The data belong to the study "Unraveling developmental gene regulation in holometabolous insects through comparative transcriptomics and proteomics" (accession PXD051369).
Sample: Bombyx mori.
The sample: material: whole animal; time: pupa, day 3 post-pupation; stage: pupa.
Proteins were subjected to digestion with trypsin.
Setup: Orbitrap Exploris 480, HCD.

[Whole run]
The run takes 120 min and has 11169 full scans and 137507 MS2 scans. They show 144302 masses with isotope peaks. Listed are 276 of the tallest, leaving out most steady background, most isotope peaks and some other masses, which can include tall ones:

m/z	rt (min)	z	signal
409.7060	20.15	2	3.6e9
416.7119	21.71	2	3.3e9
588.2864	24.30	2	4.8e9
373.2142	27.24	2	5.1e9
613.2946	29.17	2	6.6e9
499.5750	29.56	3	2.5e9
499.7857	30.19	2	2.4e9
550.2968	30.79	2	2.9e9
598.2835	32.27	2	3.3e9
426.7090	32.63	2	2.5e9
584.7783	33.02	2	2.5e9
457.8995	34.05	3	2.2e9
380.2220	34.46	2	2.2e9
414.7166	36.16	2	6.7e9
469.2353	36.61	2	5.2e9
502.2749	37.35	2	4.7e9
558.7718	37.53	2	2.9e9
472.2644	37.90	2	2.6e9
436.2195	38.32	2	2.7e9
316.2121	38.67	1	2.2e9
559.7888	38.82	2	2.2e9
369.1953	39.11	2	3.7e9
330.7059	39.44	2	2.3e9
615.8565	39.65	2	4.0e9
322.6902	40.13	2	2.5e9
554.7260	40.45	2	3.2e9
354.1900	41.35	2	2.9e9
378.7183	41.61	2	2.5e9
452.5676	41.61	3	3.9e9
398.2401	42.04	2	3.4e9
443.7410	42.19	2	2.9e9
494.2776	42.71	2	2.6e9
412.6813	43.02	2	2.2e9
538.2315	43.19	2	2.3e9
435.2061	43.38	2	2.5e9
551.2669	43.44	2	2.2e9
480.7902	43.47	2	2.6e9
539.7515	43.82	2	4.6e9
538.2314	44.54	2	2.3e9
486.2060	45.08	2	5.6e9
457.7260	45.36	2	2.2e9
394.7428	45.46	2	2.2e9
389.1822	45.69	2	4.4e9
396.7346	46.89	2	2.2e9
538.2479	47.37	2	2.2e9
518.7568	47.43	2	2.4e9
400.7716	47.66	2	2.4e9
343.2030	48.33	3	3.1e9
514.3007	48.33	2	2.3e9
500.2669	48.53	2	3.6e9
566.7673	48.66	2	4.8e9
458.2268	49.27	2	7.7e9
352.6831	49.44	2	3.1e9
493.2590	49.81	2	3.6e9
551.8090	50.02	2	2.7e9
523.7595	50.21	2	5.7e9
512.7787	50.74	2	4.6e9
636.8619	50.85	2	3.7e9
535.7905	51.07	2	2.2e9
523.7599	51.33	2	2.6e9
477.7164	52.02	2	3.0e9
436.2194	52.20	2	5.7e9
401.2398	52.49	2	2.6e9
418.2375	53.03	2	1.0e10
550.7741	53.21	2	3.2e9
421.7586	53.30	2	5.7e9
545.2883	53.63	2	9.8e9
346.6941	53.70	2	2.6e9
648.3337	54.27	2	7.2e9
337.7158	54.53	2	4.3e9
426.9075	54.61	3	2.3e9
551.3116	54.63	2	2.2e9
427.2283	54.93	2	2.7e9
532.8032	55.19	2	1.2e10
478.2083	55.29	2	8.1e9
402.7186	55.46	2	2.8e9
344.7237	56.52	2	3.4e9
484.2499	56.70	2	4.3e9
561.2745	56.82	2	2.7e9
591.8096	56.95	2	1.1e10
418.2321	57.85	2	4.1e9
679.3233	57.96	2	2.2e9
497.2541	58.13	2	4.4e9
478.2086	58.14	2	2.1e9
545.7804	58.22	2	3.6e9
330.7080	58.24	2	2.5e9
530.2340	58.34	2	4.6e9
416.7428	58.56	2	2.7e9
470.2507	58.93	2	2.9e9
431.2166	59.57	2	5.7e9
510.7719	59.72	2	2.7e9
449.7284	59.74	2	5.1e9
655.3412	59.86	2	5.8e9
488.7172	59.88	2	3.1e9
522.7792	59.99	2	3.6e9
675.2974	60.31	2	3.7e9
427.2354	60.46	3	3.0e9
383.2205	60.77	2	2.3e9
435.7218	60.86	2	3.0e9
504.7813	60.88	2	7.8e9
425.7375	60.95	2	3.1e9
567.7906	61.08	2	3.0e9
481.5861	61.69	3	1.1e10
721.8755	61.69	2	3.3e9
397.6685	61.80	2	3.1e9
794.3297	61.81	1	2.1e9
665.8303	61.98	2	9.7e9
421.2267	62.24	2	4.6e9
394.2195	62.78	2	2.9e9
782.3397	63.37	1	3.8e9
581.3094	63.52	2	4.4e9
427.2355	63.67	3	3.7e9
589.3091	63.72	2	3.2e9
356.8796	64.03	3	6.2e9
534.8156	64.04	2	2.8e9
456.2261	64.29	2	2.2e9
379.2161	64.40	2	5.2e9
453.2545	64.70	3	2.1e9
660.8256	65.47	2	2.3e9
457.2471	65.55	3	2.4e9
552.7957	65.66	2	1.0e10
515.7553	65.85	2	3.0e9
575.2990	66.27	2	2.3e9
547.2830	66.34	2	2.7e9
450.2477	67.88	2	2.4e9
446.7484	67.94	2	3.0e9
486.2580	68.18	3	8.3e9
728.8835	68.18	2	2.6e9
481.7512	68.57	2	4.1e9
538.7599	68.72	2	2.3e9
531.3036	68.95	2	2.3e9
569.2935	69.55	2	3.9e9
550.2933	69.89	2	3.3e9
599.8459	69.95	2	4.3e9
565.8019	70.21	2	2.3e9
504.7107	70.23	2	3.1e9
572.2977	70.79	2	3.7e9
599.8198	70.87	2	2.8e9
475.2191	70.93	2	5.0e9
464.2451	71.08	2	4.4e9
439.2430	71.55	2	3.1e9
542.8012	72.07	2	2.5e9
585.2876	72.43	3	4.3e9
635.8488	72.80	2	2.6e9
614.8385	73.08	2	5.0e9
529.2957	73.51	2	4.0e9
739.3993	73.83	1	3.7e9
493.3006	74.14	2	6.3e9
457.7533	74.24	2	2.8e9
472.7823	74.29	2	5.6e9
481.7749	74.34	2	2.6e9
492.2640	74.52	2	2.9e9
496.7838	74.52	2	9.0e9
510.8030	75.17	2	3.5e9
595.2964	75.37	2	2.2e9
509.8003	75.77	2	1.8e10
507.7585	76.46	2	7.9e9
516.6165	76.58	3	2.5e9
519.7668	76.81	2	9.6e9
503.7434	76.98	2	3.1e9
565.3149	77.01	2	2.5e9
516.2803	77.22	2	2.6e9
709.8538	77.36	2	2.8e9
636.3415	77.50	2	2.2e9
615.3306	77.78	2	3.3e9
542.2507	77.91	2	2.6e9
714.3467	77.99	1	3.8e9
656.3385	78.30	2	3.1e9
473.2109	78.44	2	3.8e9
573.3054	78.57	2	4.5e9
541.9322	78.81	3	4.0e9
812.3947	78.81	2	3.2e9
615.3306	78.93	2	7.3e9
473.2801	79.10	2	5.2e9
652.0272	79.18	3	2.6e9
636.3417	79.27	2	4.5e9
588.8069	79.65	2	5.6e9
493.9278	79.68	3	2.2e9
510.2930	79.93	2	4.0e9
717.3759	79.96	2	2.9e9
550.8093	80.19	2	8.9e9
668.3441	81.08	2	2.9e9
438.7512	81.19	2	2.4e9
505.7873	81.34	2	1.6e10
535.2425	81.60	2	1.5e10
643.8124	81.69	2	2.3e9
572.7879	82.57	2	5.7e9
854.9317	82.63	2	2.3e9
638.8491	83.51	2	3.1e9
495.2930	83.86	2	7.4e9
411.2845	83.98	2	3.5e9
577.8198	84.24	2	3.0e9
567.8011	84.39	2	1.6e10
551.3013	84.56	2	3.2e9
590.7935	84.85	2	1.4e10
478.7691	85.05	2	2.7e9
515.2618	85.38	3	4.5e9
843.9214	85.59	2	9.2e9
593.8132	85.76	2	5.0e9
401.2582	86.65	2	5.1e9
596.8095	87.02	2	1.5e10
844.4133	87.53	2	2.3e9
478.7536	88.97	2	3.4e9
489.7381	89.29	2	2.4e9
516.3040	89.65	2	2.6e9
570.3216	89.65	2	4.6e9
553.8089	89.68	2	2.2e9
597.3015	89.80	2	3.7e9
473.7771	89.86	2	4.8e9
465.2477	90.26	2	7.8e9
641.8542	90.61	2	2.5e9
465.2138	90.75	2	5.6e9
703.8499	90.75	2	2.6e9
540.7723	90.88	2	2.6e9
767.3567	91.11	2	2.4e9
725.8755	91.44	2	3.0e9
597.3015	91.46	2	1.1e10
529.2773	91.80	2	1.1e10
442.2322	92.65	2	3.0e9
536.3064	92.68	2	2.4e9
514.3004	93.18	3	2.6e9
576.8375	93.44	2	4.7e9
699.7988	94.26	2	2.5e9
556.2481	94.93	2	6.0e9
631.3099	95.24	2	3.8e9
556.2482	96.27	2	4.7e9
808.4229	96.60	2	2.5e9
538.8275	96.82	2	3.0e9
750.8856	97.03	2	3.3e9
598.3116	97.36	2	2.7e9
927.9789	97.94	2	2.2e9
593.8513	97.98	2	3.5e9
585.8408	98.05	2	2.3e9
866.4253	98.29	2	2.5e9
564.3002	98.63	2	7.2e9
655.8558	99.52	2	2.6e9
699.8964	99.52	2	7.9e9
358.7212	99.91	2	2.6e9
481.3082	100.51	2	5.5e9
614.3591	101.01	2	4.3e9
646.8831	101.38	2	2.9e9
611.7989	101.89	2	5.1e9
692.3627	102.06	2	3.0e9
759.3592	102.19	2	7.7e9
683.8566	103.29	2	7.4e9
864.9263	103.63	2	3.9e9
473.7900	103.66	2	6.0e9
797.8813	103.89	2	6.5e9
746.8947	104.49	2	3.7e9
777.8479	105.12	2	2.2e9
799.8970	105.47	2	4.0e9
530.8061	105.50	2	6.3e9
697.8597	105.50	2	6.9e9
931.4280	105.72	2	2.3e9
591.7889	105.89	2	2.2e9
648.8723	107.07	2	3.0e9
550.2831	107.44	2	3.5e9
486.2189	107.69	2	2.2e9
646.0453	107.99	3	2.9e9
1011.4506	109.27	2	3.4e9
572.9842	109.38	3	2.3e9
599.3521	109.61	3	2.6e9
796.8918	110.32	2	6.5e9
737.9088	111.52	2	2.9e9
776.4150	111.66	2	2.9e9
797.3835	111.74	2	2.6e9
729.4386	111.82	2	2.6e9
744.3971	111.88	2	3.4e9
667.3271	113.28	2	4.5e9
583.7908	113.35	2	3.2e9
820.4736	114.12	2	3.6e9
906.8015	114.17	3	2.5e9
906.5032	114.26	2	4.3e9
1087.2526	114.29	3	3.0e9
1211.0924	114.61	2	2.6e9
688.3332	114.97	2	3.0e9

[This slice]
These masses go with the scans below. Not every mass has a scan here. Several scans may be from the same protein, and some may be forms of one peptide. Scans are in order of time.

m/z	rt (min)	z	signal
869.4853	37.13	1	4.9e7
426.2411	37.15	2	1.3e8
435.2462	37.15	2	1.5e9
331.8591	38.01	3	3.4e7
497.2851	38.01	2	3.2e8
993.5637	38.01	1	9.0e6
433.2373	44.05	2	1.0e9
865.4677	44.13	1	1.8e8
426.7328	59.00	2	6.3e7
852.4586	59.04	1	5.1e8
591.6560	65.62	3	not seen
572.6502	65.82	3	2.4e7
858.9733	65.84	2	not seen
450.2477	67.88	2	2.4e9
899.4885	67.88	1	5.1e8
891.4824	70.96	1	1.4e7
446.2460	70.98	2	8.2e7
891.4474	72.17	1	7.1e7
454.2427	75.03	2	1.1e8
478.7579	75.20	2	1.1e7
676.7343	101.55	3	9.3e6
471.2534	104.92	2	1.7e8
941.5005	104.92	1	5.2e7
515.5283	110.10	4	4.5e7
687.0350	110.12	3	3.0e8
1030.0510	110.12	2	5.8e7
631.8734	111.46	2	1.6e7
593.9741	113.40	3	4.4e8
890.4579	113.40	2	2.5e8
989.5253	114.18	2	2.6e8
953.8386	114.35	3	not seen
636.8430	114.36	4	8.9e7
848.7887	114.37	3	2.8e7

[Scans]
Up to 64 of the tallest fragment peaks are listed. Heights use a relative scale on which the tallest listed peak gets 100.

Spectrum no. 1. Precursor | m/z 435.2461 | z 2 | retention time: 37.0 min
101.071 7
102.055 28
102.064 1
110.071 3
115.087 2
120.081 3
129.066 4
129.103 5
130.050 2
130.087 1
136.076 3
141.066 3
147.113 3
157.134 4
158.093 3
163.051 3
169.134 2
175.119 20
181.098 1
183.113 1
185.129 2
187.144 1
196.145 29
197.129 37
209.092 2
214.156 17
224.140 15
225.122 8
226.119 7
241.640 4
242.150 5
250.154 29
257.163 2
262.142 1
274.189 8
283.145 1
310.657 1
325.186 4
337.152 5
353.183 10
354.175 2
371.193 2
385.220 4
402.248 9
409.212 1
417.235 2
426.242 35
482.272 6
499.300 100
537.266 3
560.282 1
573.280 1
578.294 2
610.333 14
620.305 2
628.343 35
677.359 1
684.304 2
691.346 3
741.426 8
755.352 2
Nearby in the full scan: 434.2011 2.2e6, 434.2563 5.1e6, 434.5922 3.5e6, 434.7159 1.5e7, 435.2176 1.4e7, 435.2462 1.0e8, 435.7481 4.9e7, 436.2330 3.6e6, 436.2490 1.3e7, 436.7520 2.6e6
Ions assigned: y1 +R = 175.12; y2 +V = 274.19; y3 +Q = 402.25; y4 +P = 499.30; y4^2 = 250.15; y5 +E = 628.34; y6 +L = 741.43; b2 +QL = 242.15; b3 +E = 371.19; y1-17 = 158.09; y2-17 = 257.16; y3-17 = 385.22; y4-17 = 482.27; y4-17^2 = 241.64; y5-18 = 610.33; b2-18 = 224.14; b2-17 = 225.12; b3-18 = 353.18; b5-18 = 578.29; b6-18 = 677.36; a1 = 101.07; a2 = 214.16; p-18^2 = 426.24; internal PQ = 226.12; internal PQV = 325.19; Imm-E = 102.06
Interpretation: QLEPQVR
Est. probability: 99%
Lower-ranked matches: none

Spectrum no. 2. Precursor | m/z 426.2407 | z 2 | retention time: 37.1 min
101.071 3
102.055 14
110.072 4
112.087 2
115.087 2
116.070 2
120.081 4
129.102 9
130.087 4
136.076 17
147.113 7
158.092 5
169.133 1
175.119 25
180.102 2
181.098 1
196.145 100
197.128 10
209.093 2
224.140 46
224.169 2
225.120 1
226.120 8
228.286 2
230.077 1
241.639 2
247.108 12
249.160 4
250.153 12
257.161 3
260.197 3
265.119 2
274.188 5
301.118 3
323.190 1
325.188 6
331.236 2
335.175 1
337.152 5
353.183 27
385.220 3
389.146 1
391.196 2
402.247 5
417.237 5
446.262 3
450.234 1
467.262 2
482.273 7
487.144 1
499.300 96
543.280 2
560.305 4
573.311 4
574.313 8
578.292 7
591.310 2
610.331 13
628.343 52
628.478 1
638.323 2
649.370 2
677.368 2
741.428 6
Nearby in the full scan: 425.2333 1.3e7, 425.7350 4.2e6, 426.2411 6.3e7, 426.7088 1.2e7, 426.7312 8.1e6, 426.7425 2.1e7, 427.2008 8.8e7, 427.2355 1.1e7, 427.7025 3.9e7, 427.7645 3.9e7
Ions assigned: no assignments
Interpretation: unassigned

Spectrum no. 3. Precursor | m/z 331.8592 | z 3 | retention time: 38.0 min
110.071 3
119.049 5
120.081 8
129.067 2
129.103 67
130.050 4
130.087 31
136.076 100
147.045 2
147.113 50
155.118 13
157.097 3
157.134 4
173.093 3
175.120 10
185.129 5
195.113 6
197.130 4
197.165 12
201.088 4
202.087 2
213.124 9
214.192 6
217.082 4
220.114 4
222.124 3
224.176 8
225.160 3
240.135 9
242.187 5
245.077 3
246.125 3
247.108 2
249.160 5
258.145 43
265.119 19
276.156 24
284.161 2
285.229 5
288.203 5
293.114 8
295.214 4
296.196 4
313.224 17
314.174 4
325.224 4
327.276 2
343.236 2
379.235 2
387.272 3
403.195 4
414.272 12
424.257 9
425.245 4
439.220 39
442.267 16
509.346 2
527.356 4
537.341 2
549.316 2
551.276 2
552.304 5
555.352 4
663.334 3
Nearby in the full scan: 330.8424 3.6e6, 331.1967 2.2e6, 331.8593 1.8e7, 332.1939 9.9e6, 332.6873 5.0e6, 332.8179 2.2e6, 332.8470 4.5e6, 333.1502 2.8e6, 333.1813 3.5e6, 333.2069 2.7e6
Ions assigned: y1 +K = 147.11; y2 +E = 276.16; y3 +Y = 439.22; y3^2 = 220.11; y4 +L = 552.30; b2 +KI = 242.19; b3 +A = 313.22; b4 +E = 442.27; b5 +L = 555.35; y1-18 = 129.10; y1-17 = 130.09; y2-18 = 258.15; y5-18 = 663.33; b2-18 = 224.18; b2-17 = 225.16; b3-18 = 295.21; b3-17 = 296.20; b4-18 = 424.26; b4-17 = 425.25; b4-17^2 = 213.12; b5-18 = 537.34; a2 = 214.19; a3 = 285.23; a4 = 414.27; a5 = 527.36; internal IA-28 = 157.13; internal AE-28 = 173.09; internal IA = 185.13; internal AE = 201.09; internal YE-28 = 265.12; internal YE = 293.11; internal IAE = 314.17; Imm-Y = 136.08
Interpretation: KIAELYEK
Est. probability: 99%
Lower-ranked matches: none

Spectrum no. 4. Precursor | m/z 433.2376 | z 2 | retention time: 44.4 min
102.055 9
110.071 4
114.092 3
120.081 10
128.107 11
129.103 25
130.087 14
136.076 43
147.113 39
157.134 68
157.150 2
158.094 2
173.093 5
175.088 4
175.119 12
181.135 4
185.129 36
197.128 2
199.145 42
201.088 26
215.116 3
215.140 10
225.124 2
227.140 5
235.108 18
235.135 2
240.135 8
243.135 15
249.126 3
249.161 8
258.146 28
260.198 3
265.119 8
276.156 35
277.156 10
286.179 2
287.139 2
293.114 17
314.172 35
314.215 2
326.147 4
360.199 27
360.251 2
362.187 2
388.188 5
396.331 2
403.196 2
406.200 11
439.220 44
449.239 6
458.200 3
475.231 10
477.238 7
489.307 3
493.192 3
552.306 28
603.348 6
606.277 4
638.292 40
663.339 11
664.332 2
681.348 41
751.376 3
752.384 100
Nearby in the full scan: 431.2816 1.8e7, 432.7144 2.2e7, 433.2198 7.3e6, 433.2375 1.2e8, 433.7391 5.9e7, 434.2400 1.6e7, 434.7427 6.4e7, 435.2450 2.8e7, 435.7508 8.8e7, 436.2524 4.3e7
Relative to scan 3, the neutral mass is about 128.10 Da lighter. The peaks in common include scan 3's y1, y2, y3 and y4. Shifted by that mass: scan 3's b3 to 185.13 (b2 here), b4 to 314.17 (b3 here).
Ions assigned: y1 +K = 147.11; y2 +E = 276.16; y3 +Y = 439.22; y4 +L = 552.31; y5 +E = 681.35; y6 +A = 752.38; b2 +IA = 185.13; b3 +E = 314.17; y1-18 = 129.10; y1-17 = 130.09; y2-18 = 258.15; y5-18 = 663.34; a2 = 157.13; a3 = 286.18; internal AE-28 = 173.09; internal AE = 201.09; internal EL-28 = 215.14; internal EL-18 = 225.12; internal EL = 243.14; internal LY-28 = 249.16; internal YE-28 = 265.12; internal LY = 277.16; internal YE = 293.11; internal ELY-18 = 388.19; internal ELY = 406.20; internal AELY = 477.24; Imm-E = 102.06; Imm-Y = 136.08
Interpretation: IAELYEK
Est. probability: 99%
Lower-ranked matches: none

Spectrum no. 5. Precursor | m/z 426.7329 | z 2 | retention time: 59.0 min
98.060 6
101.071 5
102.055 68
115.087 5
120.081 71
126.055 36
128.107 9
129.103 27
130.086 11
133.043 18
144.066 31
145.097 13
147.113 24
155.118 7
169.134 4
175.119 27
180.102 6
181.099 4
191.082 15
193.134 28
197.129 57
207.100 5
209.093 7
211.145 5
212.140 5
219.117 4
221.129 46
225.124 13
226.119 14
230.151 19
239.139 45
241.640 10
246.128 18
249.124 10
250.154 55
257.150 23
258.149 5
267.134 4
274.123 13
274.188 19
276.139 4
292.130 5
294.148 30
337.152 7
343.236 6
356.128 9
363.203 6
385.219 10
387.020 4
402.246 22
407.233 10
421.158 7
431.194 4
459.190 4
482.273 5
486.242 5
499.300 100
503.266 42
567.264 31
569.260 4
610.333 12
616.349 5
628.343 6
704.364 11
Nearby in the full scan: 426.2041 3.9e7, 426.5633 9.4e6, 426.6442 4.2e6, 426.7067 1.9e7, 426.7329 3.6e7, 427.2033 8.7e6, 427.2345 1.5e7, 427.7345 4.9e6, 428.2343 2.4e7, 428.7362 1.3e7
Compared with scan 1, this peptide measures about 17.03 Da lighter. Shared peaks include scan 1's y1, y2, y3, y4, y4^2 and y5. Moved by the same mass: scan 1's b2 to 225.12.
Ions assigned: y1 +R = 175.12; y2 +V = 274.19; y3 +Q = 402.25; y4 +P = 499.30; y4^2 = 250.15; y5 +E = 628.34; b2 +(pyro)-QL = 225.12; y3-17 = 385.22; y4-17 = 482.27; y4-17^2 = 241.64; y5-18 = 610.33; a2 = 197.13; Imm-Q = 101.07; Imm-E = 102.06
Interpretation: (pyro)-QLEPQVR
Est. probability: 99%
Lower-ranked matches: none

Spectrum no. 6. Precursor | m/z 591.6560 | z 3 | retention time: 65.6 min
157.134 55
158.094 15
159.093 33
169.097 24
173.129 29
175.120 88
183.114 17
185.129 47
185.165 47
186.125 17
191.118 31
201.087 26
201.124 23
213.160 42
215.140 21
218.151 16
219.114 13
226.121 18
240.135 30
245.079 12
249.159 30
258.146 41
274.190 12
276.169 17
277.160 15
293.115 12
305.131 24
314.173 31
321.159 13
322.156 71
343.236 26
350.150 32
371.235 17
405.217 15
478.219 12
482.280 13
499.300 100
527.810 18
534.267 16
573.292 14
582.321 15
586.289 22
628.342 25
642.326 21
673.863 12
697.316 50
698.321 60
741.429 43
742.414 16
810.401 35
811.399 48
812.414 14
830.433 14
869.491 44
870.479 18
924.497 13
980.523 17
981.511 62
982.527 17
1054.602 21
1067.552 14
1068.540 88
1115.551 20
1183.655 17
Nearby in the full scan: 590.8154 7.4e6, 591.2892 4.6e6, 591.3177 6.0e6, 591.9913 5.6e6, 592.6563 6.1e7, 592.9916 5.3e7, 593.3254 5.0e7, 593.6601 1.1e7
Against scan 1, the neutral mass is about 903.47 Da heavier. Recurring here: scan 1's y1, y2, y4, y5 and y6.
Ions assigned: y1 +R = 175.12; y2 +V = 274.19; y4 +PQ = 499.30; y5 +E = 628.34; y6 +L = 741.43; y7 +Q = 869.49; y8 +K(cam) = 1054.60; y8^2 = 527.81; y9 +E = 1183.66; y10^2 +Y = 673.86; y13^2 +AEL = 830.43; b2 +IA = 185.13; b3 +E = 314.17; y1-17 = 158.09; y4-17 = 482.28; a2 = 157.13
Interpretation: IAELYEK(cam)QLEPQVR
Est. probability: 75%
Lower-ranked matches: none

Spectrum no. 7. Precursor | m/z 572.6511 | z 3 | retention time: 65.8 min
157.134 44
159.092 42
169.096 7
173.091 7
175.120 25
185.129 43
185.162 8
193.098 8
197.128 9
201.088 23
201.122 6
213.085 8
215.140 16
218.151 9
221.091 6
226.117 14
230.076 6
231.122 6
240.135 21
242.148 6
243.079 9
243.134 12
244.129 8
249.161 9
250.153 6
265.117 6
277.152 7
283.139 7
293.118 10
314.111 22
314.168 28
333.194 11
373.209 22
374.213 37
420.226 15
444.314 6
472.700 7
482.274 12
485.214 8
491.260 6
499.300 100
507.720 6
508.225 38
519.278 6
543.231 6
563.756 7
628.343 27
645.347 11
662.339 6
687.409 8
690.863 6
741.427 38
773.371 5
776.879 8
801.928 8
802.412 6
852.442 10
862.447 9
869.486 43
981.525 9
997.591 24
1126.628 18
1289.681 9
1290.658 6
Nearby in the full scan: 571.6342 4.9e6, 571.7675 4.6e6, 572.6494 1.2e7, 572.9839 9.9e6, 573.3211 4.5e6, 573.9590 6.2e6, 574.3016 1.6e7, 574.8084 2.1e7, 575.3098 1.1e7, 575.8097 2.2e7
Relative to scan 1, this peptide measures about 846.45 Da heavier. Recurring here: that scan's y1, y4, y4^2, y5 and y6.
Ions assigned: y1 +R = 175.12; y4 +PQV = 499.30; y4^2 = 250.15; y5 +E = 628.34; y6 +L = 741.43; y7 +Q = 869.49; y9 +EK = 1126.63; y10 +Y = 1289.68; y10^2 = 645.35; y13^2 +AEL = 801.93; b2 +IA = 185.13; b3 +E = 314.17; y4-17 = 482.27; a2 = 157.13; internal AE-28 = 173.09; internal AE = 201.09; internal EL-28 = 215.14; internal PQ = 226.12; internal QL = 242.15; internal EL = 243.13
Interpretation: IAELYEKQLEPQVR
Est. probability: 99%
Lower-ranked matches: none

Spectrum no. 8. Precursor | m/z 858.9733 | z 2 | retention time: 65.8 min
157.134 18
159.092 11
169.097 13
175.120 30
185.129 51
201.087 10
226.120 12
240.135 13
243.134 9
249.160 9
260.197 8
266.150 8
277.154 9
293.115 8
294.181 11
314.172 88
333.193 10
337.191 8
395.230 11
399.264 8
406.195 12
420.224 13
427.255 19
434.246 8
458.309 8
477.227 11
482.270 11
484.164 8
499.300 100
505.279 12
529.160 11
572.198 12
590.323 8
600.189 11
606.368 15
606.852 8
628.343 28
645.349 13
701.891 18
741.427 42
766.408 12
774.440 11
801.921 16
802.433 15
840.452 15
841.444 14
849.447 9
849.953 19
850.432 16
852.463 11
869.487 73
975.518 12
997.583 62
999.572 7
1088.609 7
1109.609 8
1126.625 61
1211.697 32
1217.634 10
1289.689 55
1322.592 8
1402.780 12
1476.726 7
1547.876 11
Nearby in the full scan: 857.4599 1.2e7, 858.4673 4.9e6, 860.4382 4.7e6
Ions assigned: y1 +R = 175.12; y4 +PQV = 499.30; y5 +E = 628.34; y6 +L = 741.43; y7 +Q = 869.49; y8 +K = 997.58; y9 +E = 1126.63; y10 +Y = 1289.69; y10^2 = 645.35; y11 +L = 1402.78; y11^2 = 701.89; y12^2 +E = 766.41; b2 +IA = 185.13; b3 +E = 314.17; b4 +L = 427.26; b5 +Y = 590.32; b8 +EKQ = 975.52; b9 +L = 1088.61; y4-17 = 482.27; y7-17 = 852.46; y9-17 = 1109.61; a2 = 157.13; a4 = 399.26; p-17^2 = 849.95; internal AE = 201.09; internal PQ = 226.12; internal EL = 243.13; internal LY-28 = 249.16; internal LY = 277.15; internal YE = 293.12
Interpretation: IAELYEKQLEPQVR at M+1
Est. probability: 99%
Lower-ranked matches: none

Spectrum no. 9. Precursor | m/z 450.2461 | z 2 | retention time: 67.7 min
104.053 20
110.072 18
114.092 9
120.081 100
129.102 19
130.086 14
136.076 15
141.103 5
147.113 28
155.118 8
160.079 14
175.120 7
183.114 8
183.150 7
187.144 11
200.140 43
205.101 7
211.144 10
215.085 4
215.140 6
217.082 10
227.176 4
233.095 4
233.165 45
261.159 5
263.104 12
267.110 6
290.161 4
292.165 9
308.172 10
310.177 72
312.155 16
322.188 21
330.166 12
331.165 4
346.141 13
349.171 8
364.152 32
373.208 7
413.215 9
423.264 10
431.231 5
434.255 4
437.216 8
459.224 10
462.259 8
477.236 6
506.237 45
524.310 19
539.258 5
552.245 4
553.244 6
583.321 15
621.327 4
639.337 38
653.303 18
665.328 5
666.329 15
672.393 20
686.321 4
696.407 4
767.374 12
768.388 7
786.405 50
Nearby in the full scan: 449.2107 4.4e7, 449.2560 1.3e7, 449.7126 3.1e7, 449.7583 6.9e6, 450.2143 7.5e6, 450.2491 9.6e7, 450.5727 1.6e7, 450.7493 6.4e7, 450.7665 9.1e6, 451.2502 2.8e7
Ions assigned: y1 +K = 147.11; y2 +Y = 310.18; y3 +I = 423.26; y4 +T = 524.31; y5 +D = 639.34; y6 +F = 786.41; b2 +IF = 261.16; b4 +DT = 477.24; y1-18 = 129.10; y1-17 = 130.09; y2-18 = 292.17; y5-18 = 621.33; y6-18 = 768.39; b4-18 = 459.22; a2 = 233.17; internal TI-28 = 187.14; internal TI = 215.14; internal DT = 217.08; internal FD = 263.10; internal DTI-18 = 312.16; internal DTI = 330.17; internal FDT-18 = 346.14; internal FDT = 364.15; Imm-F = 120.08; Imm-Y = 136.08
Interpretation: IFDTIYK
Est. probability: 99%
Lower-ranked matches: none
Apparently also in the isolation window: RFSDFLGLHEK (3+), giving y3 = 413.22; b4 = 506.24; y5 = 583.32; b5 = 653.30; y6 = 696.41

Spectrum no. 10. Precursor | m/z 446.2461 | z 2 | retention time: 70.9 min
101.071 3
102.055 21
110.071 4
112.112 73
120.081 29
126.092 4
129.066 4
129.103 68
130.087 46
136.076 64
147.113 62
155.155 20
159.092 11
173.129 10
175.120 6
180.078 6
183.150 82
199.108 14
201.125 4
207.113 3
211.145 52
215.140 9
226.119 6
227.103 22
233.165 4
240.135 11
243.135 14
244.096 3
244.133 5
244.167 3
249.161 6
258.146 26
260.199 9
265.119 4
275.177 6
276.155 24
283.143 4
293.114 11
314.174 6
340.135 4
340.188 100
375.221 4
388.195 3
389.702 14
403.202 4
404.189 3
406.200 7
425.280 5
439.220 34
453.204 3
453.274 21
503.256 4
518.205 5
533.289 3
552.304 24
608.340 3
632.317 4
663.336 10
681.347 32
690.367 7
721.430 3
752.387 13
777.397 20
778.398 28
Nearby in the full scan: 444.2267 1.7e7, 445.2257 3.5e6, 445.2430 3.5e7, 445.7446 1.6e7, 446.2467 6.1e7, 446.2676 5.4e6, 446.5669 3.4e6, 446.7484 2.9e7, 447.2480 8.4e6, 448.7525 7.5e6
Relative to scan 4, the neutral mass is about 26.02 Da heavier. Shared peaks include scan 4's y1, y2, y3, y4, y5 and y6. Shifted by that mass: that scan's b2 to 211.15, b3 to 340.19.
Ions assigned: y1 +K = 147.11; y2 +E = 276.16; y3 +Y = 439.22; y4 +L = 552.30; y5 +E = 681.35; y6 +A = 752.39; b2 +(+26)-IA = 211.15; b3 +E = 340.19; b4 +L = 453.27; y1-18 = 129.10; y1-17 = 130.09; y2-18 = 258.15; y5-18 = 663.34; a1 = 112.11; a2 = 183.15; a4 = 425.28; internal EL-28 = 215.14; internal EL = 243.14; internal YE-28 = 265.12; internal YE = 293.11; internal AEL = 314.17; internal ELY = 406.20; Imm-E = 102.06; Imm-Y = 136.08
Interpretation: (+26)-IAELYEK
Est. probability: 90%
Lower-ranked matches: none

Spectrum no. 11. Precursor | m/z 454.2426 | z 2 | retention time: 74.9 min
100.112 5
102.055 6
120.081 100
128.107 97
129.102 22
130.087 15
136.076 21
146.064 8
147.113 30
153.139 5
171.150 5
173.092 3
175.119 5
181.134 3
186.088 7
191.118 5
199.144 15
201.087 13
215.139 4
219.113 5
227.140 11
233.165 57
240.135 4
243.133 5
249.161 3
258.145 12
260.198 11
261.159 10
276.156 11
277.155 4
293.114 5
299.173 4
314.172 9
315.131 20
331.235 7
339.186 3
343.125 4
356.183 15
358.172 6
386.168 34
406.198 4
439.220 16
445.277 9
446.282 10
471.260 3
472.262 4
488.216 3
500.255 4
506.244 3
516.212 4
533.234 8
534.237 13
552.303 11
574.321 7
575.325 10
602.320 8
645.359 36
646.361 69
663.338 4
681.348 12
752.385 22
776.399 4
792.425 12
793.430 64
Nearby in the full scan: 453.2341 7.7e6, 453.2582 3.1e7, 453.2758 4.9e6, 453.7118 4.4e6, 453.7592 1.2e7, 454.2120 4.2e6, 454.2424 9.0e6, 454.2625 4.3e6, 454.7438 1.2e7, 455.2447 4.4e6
Against scan 4, this peptide measures about 42.01 Da heavier. Shared peaks include that scan's y1, y2, y3, y4, y5 and y6. Shifted by that mass: that scan's b2 to 227.14, b3 to 356.18.
Ions assigned: y1 +K = 147.11; y2 +E = 276.16; y3 +Y = 439.22; y4 +L = 552.30; y5 +E = 681.35; y6 +A = 752.39; b2 +(ac)-IA = 227.14; b3 +E = 356.18; y1-18 = 129.10; y1-17 = 130.09; y2-18 = 258.15; y5-18 = 663.34; a1 = 128.11; a2 = 199.14; internal AEL = 314.17; internal ELY = 406.20; Imm-E = 102.06; Imm-Y = 136.08
Interpretation: (ac)-IAELYEK
Est. probability: 90%
Lower-ranked matches: none

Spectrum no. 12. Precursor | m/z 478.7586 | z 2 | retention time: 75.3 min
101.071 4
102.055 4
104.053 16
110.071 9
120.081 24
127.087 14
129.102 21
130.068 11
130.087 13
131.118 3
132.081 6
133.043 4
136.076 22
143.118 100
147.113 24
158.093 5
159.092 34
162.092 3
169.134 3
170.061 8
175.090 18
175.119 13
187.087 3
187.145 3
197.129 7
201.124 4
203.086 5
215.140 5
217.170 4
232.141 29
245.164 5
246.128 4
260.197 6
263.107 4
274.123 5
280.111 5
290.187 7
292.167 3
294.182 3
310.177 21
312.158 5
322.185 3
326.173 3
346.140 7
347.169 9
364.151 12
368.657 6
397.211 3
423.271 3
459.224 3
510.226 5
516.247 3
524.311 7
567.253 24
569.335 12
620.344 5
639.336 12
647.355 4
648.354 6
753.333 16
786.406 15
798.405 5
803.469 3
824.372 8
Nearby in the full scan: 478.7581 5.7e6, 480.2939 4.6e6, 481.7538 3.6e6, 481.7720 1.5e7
Compared with scan 9, the neutral mass is about 57.02 Da heavier. The peaks in common include scan 9's y1, y2, y4, y5 and y6.
Ions assigned: y1 +K = 147.11; y2 +Y = 310.18; y4 +TI = 524.31; y5 +D = 639.34; y6 +F = 786.41; y1-18 = 129.10; y1-17 = 130.09; y2-18 = 292.17; b4-18 = 516.25; a1 = 143.12; a2 = 290.19; internal FDT-18 = 346.14; internal FDT = 364.15; Imm-F = 120.08; Imm-Y = 136.08
Interpretation: (cam)-IFDTIYK
Est. probability: 90%
Lower-ranked matches: none

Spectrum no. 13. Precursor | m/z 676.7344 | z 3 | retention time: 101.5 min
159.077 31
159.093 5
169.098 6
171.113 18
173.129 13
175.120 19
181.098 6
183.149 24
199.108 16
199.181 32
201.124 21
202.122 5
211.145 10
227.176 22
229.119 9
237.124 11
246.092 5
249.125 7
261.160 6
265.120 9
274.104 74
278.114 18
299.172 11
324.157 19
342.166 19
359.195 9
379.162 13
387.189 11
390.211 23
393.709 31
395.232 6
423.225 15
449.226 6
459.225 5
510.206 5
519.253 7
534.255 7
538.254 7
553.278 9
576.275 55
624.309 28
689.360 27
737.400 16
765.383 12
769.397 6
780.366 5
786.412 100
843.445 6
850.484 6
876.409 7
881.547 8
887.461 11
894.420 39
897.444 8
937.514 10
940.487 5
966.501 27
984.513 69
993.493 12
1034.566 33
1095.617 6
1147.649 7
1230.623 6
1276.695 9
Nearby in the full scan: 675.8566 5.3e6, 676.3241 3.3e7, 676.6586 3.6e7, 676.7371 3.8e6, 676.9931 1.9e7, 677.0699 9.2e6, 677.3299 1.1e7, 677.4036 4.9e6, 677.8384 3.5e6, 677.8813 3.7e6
Ions assigned: y1 +R = 175.12; y4 +QSY = 553.28; y5 +A = 624.31; y6 +I = 737.40; y7 +L = 850.48; y8 +S = 937.51; y9 +P = 1034.57; y10 +L = 1147.65; y11 +E = 1276.70; b2 +II = 227.18; b8 = 881.55; a2 = 199.18
Interpretation: IIVAQVKELPSLIAQSYR
Est. probability: 99%
Lower-ranked matches: none
Apparently also in the isolation window: SADLFTYNMPTPLGEGGTR (3+), giving b2 = 159.08; b3 = 274.10; b4 = 387.19; y4 = 390.21; y5 = 519.25; b5 = 534.26; y6 = 576.28; y7 = 689.36; y8 = 786.41; y9 = 887.46; y10 = 984.51

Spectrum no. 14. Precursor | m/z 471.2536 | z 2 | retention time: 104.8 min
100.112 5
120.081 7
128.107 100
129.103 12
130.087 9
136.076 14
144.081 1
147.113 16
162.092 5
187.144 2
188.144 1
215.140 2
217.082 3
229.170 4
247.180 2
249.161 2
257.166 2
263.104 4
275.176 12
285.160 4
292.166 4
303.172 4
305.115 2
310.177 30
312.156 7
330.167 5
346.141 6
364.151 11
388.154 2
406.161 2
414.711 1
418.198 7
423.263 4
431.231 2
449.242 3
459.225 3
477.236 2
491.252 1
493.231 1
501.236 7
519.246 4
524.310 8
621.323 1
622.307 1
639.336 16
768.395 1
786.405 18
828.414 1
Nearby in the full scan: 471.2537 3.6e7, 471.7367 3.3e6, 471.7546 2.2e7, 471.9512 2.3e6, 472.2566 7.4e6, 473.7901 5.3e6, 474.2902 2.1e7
Against scan 12, this peptide measures about 15.01 Da lighter. The peaks in common include that scan's y1, y2, y4, y5 and y6.
Ions assigned: y1 +K = 147.11; y2 +Y = 310.18; y3 +I = 423.26; y4 +T = 524.31; y5 +D = 639.34; y6 +F = 786.41; b2 +(ac)-IF = 303.17; b3 +D = 418.20; b4 +T = 519.25; y1-18 = 129.10; y1-17 = 130.09; y2-18 = 292.17; y5-18 = 621.32; y5-17 = 622.31; y6-18 = 768.40; b2-18 = 285.16; b4-18 = 501.24; a1 = 128.11; a2 = 275.18; a4 = 491.25; internal TI-28 = 187.14; internal TI = 215.14; internal DT = 217.08; internal FD = 263.10; internal DTI-18 = 312.16; internal DTI = 330.17; internal FDT-18 = 346.14; internal FDT = 364.15; internal FDTI = 477.24; internal DTIY = 493.23; Imm-F = 120.08; Imm-Y = 136.08
Interpretation: (ac)-IFDTIYK
Est. probability: 85%
Lower-ranked matches: none

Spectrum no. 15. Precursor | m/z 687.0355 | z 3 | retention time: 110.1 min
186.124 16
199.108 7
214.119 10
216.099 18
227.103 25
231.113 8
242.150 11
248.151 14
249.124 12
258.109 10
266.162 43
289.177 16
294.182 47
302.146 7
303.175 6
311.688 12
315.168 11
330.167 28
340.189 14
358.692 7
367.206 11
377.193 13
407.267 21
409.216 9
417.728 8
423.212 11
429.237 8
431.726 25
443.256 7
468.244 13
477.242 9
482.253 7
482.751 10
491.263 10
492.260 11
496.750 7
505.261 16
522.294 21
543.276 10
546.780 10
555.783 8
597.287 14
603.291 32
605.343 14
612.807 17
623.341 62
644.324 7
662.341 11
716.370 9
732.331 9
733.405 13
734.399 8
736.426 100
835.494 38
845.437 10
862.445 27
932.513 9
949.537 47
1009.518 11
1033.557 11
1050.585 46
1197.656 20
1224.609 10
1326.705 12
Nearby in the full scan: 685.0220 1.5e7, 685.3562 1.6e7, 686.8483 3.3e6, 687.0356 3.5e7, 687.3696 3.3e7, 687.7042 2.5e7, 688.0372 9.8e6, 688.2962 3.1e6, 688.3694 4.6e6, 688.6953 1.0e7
Ions assigned: y2 +FK = 294.18; y3 +I = 407.27; y4 +D = 522.29; y5 +T = 623.34; y6 +I = 736.43; y7 +V = 835.49; y8 +N = 949.54; y9 +T = 1050.59; y10 +F = 1197.66; y11 +E = 1326.71; b2 +HK = 266.16; b4 +PE = 492.26; b5 +L = 605.34; b5^2 = 303.18; b6 +Q = 733.41; b6^2 = 367.21; b7 +E = 862.45; b7^2 = 431.73; b8 +F = 1009.52; b8^2 = 505.26; b9^2 +T = 555.78; b10 +N = 1224.61; b10^2 = 612.81; b11^2 +V = 662.34; y8-17 = 932.51; y9-17 = 1033.56; b2-18 = 248.15; b6-17 = 716.37; b6-17^2 = 358.69; b7-17^2 = 423.21; b8-17^2 = 496.75; b9-18^2 = 546.78; internal NV-28 = 186.12; internal PE-28 = 199.11; internal NV = 214.12; internal TN = 216.10; internal PE = 227.10; internal FT-18 = 231.11; internal LQ = 242.15; internal FT = 249.12; internal QE = 258.11; internal TNV = 315.17; internal ITD = 330.17; internal PEL = 340.19; internal VITD = 429.24; internal PELQ = 468.24; internal PELQE = 597.29
Interpretation: HKPELQEFTNVITDIFK
Est. probability: 99%
Lower-ranked matches: none

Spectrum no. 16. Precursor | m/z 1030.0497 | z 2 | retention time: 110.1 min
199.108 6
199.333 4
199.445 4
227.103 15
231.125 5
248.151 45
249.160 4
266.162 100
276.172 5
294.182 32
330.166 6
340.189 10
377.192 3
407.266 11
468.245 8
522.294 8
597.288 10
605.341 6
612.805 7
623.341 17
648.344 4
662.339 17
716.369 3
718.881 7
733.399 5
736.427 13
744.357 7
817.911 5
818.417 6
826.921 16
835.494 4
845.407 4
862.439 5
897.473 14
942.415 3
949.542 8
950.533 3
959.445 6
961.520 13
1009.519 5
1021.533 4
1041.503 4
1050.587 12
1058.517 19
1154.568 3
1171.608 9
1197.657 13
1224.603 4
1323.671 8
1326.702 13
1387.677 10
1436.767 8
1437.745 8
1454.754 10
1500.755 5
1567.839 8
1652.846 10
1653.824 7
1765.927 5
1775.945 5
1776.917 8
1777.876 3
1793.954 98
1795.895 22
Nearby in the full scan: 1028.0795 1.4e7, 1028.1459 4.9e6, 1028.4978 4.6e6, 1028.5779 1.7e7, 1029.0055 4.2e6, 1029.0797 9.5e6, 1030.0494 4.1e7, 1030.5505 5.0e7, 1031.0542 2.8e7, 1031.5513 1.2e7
Same neutral mass as scan 15, in a different charge state and at about the same time. Shared peaks include that scan's y4, y5, y6, y7, y8, y9, y10 and y11.
Ions assigned: y2 +FK = 294.18; y3 +I = 407.27; y4 +D = 522.29; y5 +T = 623.34; y6 +I = 736.43; y7 +V = 835.49; y8 +N = 949.54; y9 +T = 1050.59; y10 +F = 1197.66; y11 +E = 1326.70; y12 +Q = 1454.75; y13 +L = 1567.84; y15 +PE = 1793.95; y15^2 = 897.47; y16^2 +K = 961.52; b2 +HK = 266.16; b5 +PEL = 605.34; b6 +Q = 733.40; b7 +E = 862.44; b8 +F = 1009.52; b10 +TN = 1224.60; b10^2 = 612.81; b11 +V = 1323.67; b11^2 = 662.34; b12 +I = 1436.77; b12^2 = 718.88; b14 +TD = 1652.85; b14^2 = 826.92; b15 +I = 1765.93; y2-18 = 276.17; y12-17 = 1437.75; y15-18 = 1775.95; y15-17 = 1776.92; b2-18 = 248.15; b6-17 = 716.37; b14-18^2 = 817.91; p-17^2 = 1021.53; internal PE-28 = 199.11; internal PE = 227.10; internal ITD = 330.17; internal PEL = 340.19; internal PELQ = 468.25; internal PELQE = 597.29; internal PELQEF = 744.36; b14-18^2 isotope = 818.42
Interpretation: HKPELQEFTNVITDIFK
Est. probability: 99%
Lower-ranked matches: none

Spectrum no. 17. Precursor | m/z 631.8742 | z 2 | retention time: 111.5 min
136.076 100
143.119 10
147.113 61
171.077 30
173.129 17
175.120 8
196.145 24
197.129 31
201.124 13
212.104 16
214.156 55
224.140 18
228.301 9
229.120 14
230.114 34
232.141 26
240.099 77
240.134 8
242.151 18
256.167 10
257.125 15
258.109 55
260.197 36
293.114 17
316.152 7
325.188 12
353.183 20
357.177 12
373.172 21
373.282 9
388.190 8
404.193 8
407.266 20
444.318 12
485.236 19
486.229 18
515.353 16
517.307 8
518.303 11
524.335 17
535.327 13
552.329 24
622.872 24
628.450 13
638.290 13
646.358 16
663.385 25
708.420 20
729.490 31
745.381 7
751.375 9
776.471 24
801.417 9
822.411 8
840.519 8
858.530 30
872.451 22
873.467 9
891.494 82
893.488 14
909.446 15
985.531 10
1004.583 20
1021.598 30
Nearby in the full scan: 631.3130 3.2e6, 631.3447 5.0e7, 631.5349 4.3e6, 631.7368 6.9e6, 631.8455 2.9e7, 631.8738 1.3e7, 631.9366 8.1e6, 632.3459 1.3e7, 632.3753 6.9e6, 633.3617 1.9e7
Ions assigned: y1 +K = 147.11; y2 +L = 260.20; y3 +L = 373.28; y4 +A = 444.32; y5 +A = 515.35; y7 +TL = 729.49; y8 +E = 858.53; y9 +Y = 1021.60; b2 +QL = 242.15; y8-18 = 840.52; b2-18 = 224.14; b3-17 = 388.19; b7-18 = 801.42; b8-18 = 872.45; b9-18 = 985.53; a2 = 214.16; p-18^2 = 622.87; internal LAA = 256.17; Imm-Y = 136.08
Interpretation: QLYETLAALLK
Est. probability: 99%
Lower-ranked matches: none

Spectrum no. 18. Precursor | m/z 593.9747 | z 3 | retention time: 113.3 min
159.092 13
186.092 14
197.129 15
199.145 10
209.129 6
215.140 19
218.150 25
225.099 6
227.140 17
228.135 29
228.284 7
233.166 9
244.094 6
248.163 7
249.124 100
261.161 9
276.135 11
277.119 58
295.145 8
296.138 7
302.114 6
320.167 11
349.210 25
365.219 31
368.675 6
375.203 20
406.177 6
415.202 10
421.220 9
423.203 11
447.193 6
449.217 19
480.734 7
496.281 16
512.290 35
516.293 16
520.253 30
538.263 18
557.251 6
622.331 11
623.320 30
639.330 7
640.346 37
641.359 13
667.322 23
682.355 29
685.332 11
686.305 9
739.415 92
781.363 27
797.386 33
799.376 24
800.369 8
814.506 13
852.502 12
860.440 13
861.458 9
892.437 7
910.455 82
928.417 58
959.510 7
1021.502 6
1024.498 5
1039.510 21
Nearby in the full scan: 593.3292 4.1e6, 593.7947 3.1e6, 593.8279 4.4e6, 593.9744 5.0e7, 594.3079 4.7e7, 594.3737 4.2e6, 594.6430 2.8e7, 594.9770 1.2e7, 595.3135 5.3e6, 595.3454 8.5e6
Ions assigned: y2 +AK = 218.15; y3 +F = 365.22; y4 +F = 512.29; y5 +Q = 640.35; y6 +V = 739.42; y7 +I = 852.50; b5 = 538.26; b6 +F = 685.33; b7 +N = 799.38; b8 +E = 928.42; y5-17 = 623.32; b4-18 = 449.22; b5-18 = 520.25; b6-18 = 667.32; b7-18 = 781.36; a2 = 215.14; internal SHA = 296.14; internal VQF = 375.20; internal QFF = 423.20
Interpretation: ELSHAFNEIVQFFAK
Est. probability: 99%
Lower-ranked matches: none

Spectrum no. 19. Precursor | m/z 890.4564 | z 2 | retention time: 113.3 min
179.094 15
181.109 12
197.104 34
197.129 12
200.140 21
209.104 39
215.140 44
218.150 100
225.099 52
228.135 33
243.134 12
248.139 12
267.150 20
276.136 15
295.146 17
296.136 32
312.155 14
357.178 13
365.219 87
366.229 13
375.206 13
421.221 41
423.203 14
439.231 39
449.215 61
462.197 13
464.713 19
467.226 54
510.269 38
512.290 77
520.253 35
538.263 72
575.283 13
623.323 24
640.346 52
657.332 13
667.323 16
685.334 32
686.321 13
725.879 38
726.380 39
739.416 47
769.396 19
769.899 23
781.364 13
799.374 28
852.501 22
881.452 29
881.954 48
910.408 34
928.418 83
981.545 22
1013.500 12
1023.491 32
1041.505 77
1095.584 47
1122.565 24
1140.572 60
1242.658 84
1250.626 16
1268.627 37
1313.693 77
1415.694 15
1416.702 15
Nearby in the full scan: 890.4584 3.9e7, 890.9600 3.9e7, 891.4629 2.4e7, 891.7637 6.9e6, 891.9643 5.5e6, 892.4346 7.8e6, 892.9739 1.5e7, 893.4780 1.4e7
Same neutral mass as scan 18, in a different charge state and at about the same time. Recurring here: that scan's b7, b8, y2, y3, y4, y5, y6 and y7.
Ions assigned: y2 +AK = 218.15; y3 +F = 365.22; y4 +F = 512.29; y5 +Q = 640.35; y6 +V = 739.42; y7 +I = 852.50; y8 +E = 981.55; y9 +N = 1095.58; y10 +F = 1242.66; y11 +A = 1313.69; y12^2 +H = 725.88; y13^2 +S = 769.40; b2 +EL = 243.13; b4 +SH = 467.23; b5 +A = 538.26; b6 +F = 685.33; b7 +N = 799.37; b8 +E = 928.42; b8^2 = 464.71; b9 +I = 1041.51; b10 +V = 1140.57; b11 +Q = 1268.63; b12 +F = 1415.69; y2-18 = 200.14; y5-17 = 623.32; b3-18 = 312.16; b4-18 = 449.22; b5-18 = 520.25; b6-18 = 667.32; b7-18 = 781.36; b8-18 = 910.41; b9-18 = 1023.49; b10-18 = 1122.57; b11-18 = 1250.63; a2 = 215.14; a4 = 439.23; a5 = 510.27; p-18^2 = 881.45; p-17^2 = 881.95; internal HA-28 = 181.11; internal SH-28 = 197.10; internal HA = 209.10; internal SH = 225.10; internal VQ = 228.14; internal QF-28 = 248.14; internal FF-28 = 267.15; internal QF = 276.14; internal FF = 295.15; internal SHA = 296.14; internal NEI = 357.18; internal VQF = 375.21; internal QFF = 423.20; internal AFNE = 462.20; y12^2 isotope = 726.38; y13^2 isotope = 769.90; b12 isotope = 1416.70
Interpretation: ELSHAFNEIVQFFAK
Est. probability: 99%
Lower-ranked matches: none

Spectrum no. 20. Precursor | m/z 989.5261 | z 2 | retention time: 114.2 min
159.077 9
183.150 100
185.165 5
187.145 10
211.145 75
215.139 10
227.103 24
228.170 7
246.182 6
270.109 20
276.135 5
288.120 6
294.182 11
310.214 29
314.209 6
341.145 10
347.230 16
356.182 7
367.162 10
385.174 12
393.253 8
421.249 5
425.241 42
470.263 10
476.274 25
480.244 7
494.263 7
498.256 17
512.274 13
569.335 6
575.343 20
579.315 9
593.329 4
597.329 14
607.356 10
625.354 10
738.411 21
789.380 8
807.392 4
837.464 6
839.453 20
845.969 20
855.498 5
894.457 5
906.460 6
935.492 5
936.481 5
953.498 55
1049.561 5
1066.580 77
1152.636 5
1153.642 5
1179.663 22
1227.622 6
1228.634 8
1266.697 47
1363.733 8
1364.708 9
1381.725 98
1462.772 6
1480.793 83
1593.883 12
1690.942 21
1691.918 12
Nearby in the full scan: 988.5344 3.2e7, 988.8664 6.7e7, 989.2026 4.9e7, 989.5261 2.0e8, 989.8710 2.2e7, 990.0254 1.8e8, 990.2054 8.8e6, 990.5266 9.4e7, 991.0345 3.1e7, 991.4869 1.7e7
Ions assigned: y2 +VK = 246.18; y3 +T = 347.23; y4 +E = 476.27; y5 +V = 575.34; y6 +Y = 738.41; y7 +T = 839.45; y8 +N = 953.50; y9 +I = 1066.58; y10 +I = 1179.66; y11 +S = 1266.70; y12 +D = 1381.73; y13 +V = 1480.79; y14 +I = 1593.88; y15 +P = 1690.94; y15^2 = 845.97; b2 +GT = 159.08; b3 +E = 288.12; b4 +P = 385.17; b5 +I = 498.26; b6 +V = 597.33; y2-18 = 228.17; y8-18 = 935.49; y9-17 = 1049.56; y12-17 = 1364.71; y13-18 = 1462.77; y15-17^2 = 837.46; b3-18 = 270.11; b4-18 = 367.16; b5-18 = 480.24; b6-18 = 579.32; b9-18 = 894.46; a5 = 470.26; a6 = 569.34; internal PI-28 = 183.15; internal PI = 211.15; internal EP = 227.10; internal PIV = 310.21; internal SII = 314.21; internal PIVD = 425.24; internal PIVDS = 512.27; internal PIVDSI = 625.35
Interpretation: GTEPIVDSIINTYVETVK
Est. probability: 99%
Lower-ranked matches: none

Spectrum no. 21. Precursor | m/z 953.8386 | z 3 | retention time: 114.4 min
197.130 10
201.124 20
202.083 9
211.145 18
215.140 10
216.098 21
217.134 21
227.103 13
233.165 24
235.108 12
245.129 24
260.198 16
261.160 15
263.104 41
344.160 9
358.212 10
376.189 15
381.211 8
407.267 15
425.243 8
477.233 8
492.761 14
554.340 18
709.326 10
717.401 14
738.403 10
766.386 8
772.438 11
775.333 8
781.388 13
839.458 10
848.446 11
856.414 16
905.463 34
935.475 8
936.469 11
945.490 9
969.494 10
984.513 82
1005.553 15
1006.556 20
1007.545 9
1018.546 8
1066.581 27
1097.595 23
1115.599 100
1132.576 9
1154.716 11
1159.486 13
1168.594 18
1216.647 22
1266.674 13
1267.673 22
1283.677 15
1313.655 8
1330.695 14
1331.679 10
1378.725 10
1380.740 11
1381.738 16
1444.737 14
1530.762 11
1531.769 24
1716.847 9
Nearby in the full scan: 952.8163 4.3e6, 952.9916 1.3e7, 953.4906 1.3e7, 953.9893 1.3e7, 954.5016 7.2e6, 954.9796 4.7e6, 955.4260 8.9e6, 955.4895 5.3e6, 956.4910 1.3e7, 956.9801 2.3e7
Ions assigned: y6 = 738.40; y7 +T = 839.46; y9 +IN = 1066.58; y11 +SI = 1266.67; y12 +D = 1381.74; b2 +IF = 261.16; b3 +D = 376.19; b4 +T = 477.23; b10 = 1168.59; b12 +PI = 1378.73; y8-18 = 935.48; y8-17 = 936.47; a2 = 233.17; y11 isotope = 1267.67
Interpretation: IFDTIYKGTEPIVDSIINTYVETVK at M+1
Est. probability: 90%
Lower-ranked matches: none

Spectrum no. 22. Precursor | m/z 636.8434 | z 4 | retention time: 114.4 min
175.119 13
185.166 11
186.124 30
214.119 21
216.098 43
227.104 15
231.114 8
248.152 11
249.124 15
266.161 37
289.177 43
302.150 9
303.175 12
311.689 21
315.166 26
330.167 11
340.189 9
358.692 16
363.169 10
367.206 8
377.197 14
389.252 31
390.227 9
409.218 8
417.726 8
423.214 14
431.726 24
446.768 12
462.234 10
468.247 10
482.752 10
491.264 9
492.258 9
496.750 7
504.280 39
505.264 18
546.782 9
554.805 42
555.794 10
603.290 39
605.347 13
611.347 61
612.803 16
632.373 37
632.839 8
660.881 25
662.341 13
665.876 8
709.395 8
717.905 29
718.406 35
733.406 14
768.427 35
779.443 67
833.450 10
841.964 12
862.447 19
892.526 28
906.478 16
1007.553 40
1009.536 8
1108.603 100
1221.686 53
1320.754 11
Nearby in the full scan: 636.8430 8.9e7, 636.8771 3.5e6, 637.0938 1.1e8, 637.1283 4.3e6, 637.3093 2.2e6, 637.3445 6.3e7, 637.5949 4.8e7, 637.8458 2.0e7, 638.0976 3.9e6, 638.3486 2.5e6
Relative to scan 16, the neutral mass is about 485.26 Da heavier. The peaks in common include scan 16's b2, b5, b6, b7, b10^2 and b11^2. Shifted by that mass: scan 16's y2 to 779.44 (y6 here), y3 to 892.53 (y7 here), y4 to 1007.55 (y8 here), y5 to 1108.60 (y9 here), y6 to 1221.69 (y10 here).
Ions assigned: y1 +R = 175.12; y3 +LT = 389.25; y4 +D = 504.28; y5 +K = 632.37; y6 +F = 779.44; y6^2 = 390.23; y7 +I = 892.53; y7^2 = 446.77; y8 +D = 1007.55; y9 +T = 1108.60; y9^2 = 554.81; y10 +I = 1221.69; y10^2 = 611.35; y11 +V = 1320.75; y11^2 = 660.88; y12^2 +N = 717.91; y13^2 +T = 768.43; y14^2 +F = 841.96; y15^2 +E = 906.48; b2 +HK = 266.16; b4 +PE = 492.26; b5 +L = 605.35; b5^2 = 303.18; b6 +Q = 733.41; b6^2 = 367.21; b7 +E = 862.45; b7^2 = 431.73; b8^2 +F = 505.26; b10^2 +TN = 612.80; b11^2 +V = 662.34; y3-18^2 = 186.12; y12-17^2 = 709.40; y14-17^2 = 833.45; b2-18 = 248.15; b6-17^2 = 358.69; b7-17^2 = 423.21; b8-17^2 = 496.75; b9-18^2 = 546.78; internal NV = 214.12; internal TN = 216.10; internal PE = 227.10; internal FT-18 = 231.11; internal FT = 249.12; internal TNV = 315.17; internal ITD = 330.17; internal PEL = 340.19; internal FTN = 363.17; internal FTNV = 462.23; internal PELQ = 468.25; y12^2 isotope = 718.41
Interpretation: HKPELQEFTNVITDIFKDLTR
Est. probability: 99%
Lower-ranked matches: none

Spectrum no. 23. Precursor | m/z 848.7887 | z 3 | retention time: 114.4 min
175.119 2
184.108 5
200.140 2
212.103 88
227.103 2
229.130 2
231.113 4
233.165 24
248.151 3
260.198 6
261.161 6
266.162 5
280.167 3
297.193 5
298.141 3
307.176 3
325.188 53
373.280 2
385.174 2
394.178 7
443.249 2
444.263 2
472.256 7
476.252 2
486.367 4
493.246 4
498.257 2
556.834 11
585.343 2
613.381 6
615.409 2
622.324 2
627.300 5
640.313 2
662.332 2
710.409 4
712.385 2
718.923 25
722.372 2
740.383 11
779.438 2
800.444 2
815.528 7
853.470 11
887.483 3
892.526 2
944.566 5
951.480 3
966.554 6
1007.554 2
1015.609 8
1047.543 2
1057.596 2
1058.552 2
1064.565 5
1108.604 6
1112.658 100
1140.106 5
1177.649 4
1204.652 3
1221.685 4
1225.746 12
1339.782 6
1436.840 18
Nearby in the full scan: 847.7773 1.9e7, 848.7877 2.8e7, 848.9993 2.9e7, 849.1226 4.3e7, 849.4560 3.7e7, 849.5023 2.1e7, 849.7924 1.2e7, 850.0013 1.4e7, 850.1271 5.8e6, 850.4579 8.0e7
Same neutral mass as scan 22, in a different charge state and at about the same time. Recurring here: that scan's b2, b11^2, y1, y6, y7, y8, y9 and y10.
Ions assigned: y1 +R = 175.12; y6 = 779.44; y7 +I = 892.53; y8 +D = 1007.55; y9 +T = 1108.60; y10 +I = 1221.69; y19^2 = 1140.11; b2 +HK = 266.16; b11^2 = 662.33; y10-17 = 1204.65; b2-18 = 248.15
Interpretation: HKPELQEFTNVITDIFKDLTR
Est. probability: 90%
Lower-ranked matches: none

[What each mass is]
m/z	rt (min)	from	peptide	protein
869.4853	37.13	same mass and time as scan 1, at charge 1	QLEPQVR	Apolipophorins (A0A8R2AHC4)
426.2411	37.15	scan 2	no label	-
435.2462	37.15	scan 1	QLEPQVR	Apolipophorins (A0A8R2AHC4)
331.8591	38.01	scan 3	KIAELYEK	Apolipophorins (A0A8R2AHC4)
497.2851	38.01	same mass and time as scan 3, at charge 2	KIAELYEK	Apolipophorins (A0A8R2AHC4)
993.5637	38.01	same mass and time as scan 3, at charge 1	KIAELYEK	Apolipophorins (A0A8R2AHC4)
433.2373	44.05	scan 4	IAELYEK	Apolipophorins (A0A8R2AHC4)
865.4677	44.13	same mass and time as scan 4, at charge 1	IAELYEK	Apolipophorins (A0A8R2AHC4)
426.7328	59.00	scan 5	(pyro)-QLEPQVR	Apolipophorins (A0A8R2AHC4)
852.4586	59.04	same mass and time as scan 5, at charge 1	(pyro)-QLEPQVR	Apolipophorins (A0A8R2AHC4)
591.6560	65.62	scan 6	IAELYEK(cam)QLEPQVR (uncertain)	Apolipophorins (A0A8R2AHC4), if the peptide is right
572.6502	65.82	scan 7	IAELYEKQLEPQVR	Apolipophorins (A0A8R2AHC4)
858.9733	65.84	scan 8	IAELYEKQLEPQVR at M+1	Apolipophorins (A0A8R2AHC4)
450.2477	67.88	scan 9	IFDTIYK	Apolipophorins (A0A8R2AHC4)
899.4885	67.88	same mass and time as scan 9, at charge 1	IFDTIYK	Apolipophorins (A0A8R2AHC4)
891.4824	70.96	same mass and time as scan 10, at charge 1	(+26)-IAELYEK	Apolipophorins (A0A8R2AHC4)
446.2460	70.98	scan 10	(+26)-IAELYEK	Apolipophorins (A0A8R2AHC4)
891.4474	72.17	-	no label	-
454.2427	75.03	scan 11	(ac)-IAELYEK	Apolipophorins (A0A8R2AHC4)
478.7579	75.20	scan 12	(cam)-IFDTIYK	Apolipophorins (A0A8R2AHC4)
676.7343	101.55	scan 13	IIVAQVKELPSLIAQSYR	Apolipophorins (A0A8R2AHC4)
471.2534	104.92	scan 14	(ac)-IFDTIYK	Apolipophorins (A0A8R2AHC4)
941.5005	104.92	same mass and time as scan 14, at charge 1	(ac)-IFDTIYK	Apolipophorins (A0A8R2AHC4)
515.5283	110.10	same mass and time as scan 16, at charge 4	HKPELQEFTNVITDIFK	Apolipophorins (A0A8R2AHC4)
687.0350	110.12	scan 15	HKPELQEFTNVITDIFK	Apolipophorins (A0A8R2AHC4)
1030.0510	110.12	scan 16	HKPELQEFTNVITDIFK	Apolipophorins (A0A8R2AHC4)
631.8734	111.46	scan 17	QLYETLAALLK	Apolipophorins (A0A8R2AHC4)
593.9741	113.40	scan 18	ELSHAFNEIVQFFAK	Apolipophorins (A0A8R2AHC4)
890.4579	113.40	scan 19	ELSHAFNEIVQFFAK	Apolipophorins (A0A8R2AHC4)
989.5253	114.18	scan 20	GTEPIVDSIINTYVETVK	Apolipophorins (A0A8R2AHC4)
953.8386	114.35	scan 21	IFDTIYKGTEPIVDSIINTYVETVK at M+1	Apolipophorins (A0A8R2AHC4)
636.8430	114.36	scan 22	HKPELQEFTNVITDIFKDLTR	Apolipophorins (A0A8R2AHC4)
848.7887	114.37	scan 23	HKPELQEFTNVITDIFKDLTR	Apolipophorins (A0A8R2AHC4)

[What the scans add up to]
- Scans 1, 3, 4, 5, 7, 8, 9, 10, 11, 12, 13, 14, 15, 16, 17, 18, 19, 20, 21, 22 and 23: 12 peptides of Apolipophorins (A0A8R2AHC4). These scans cover residues 2451-2516 and 2540-2578 of its 3317 residues. Scan 6 may belong here too.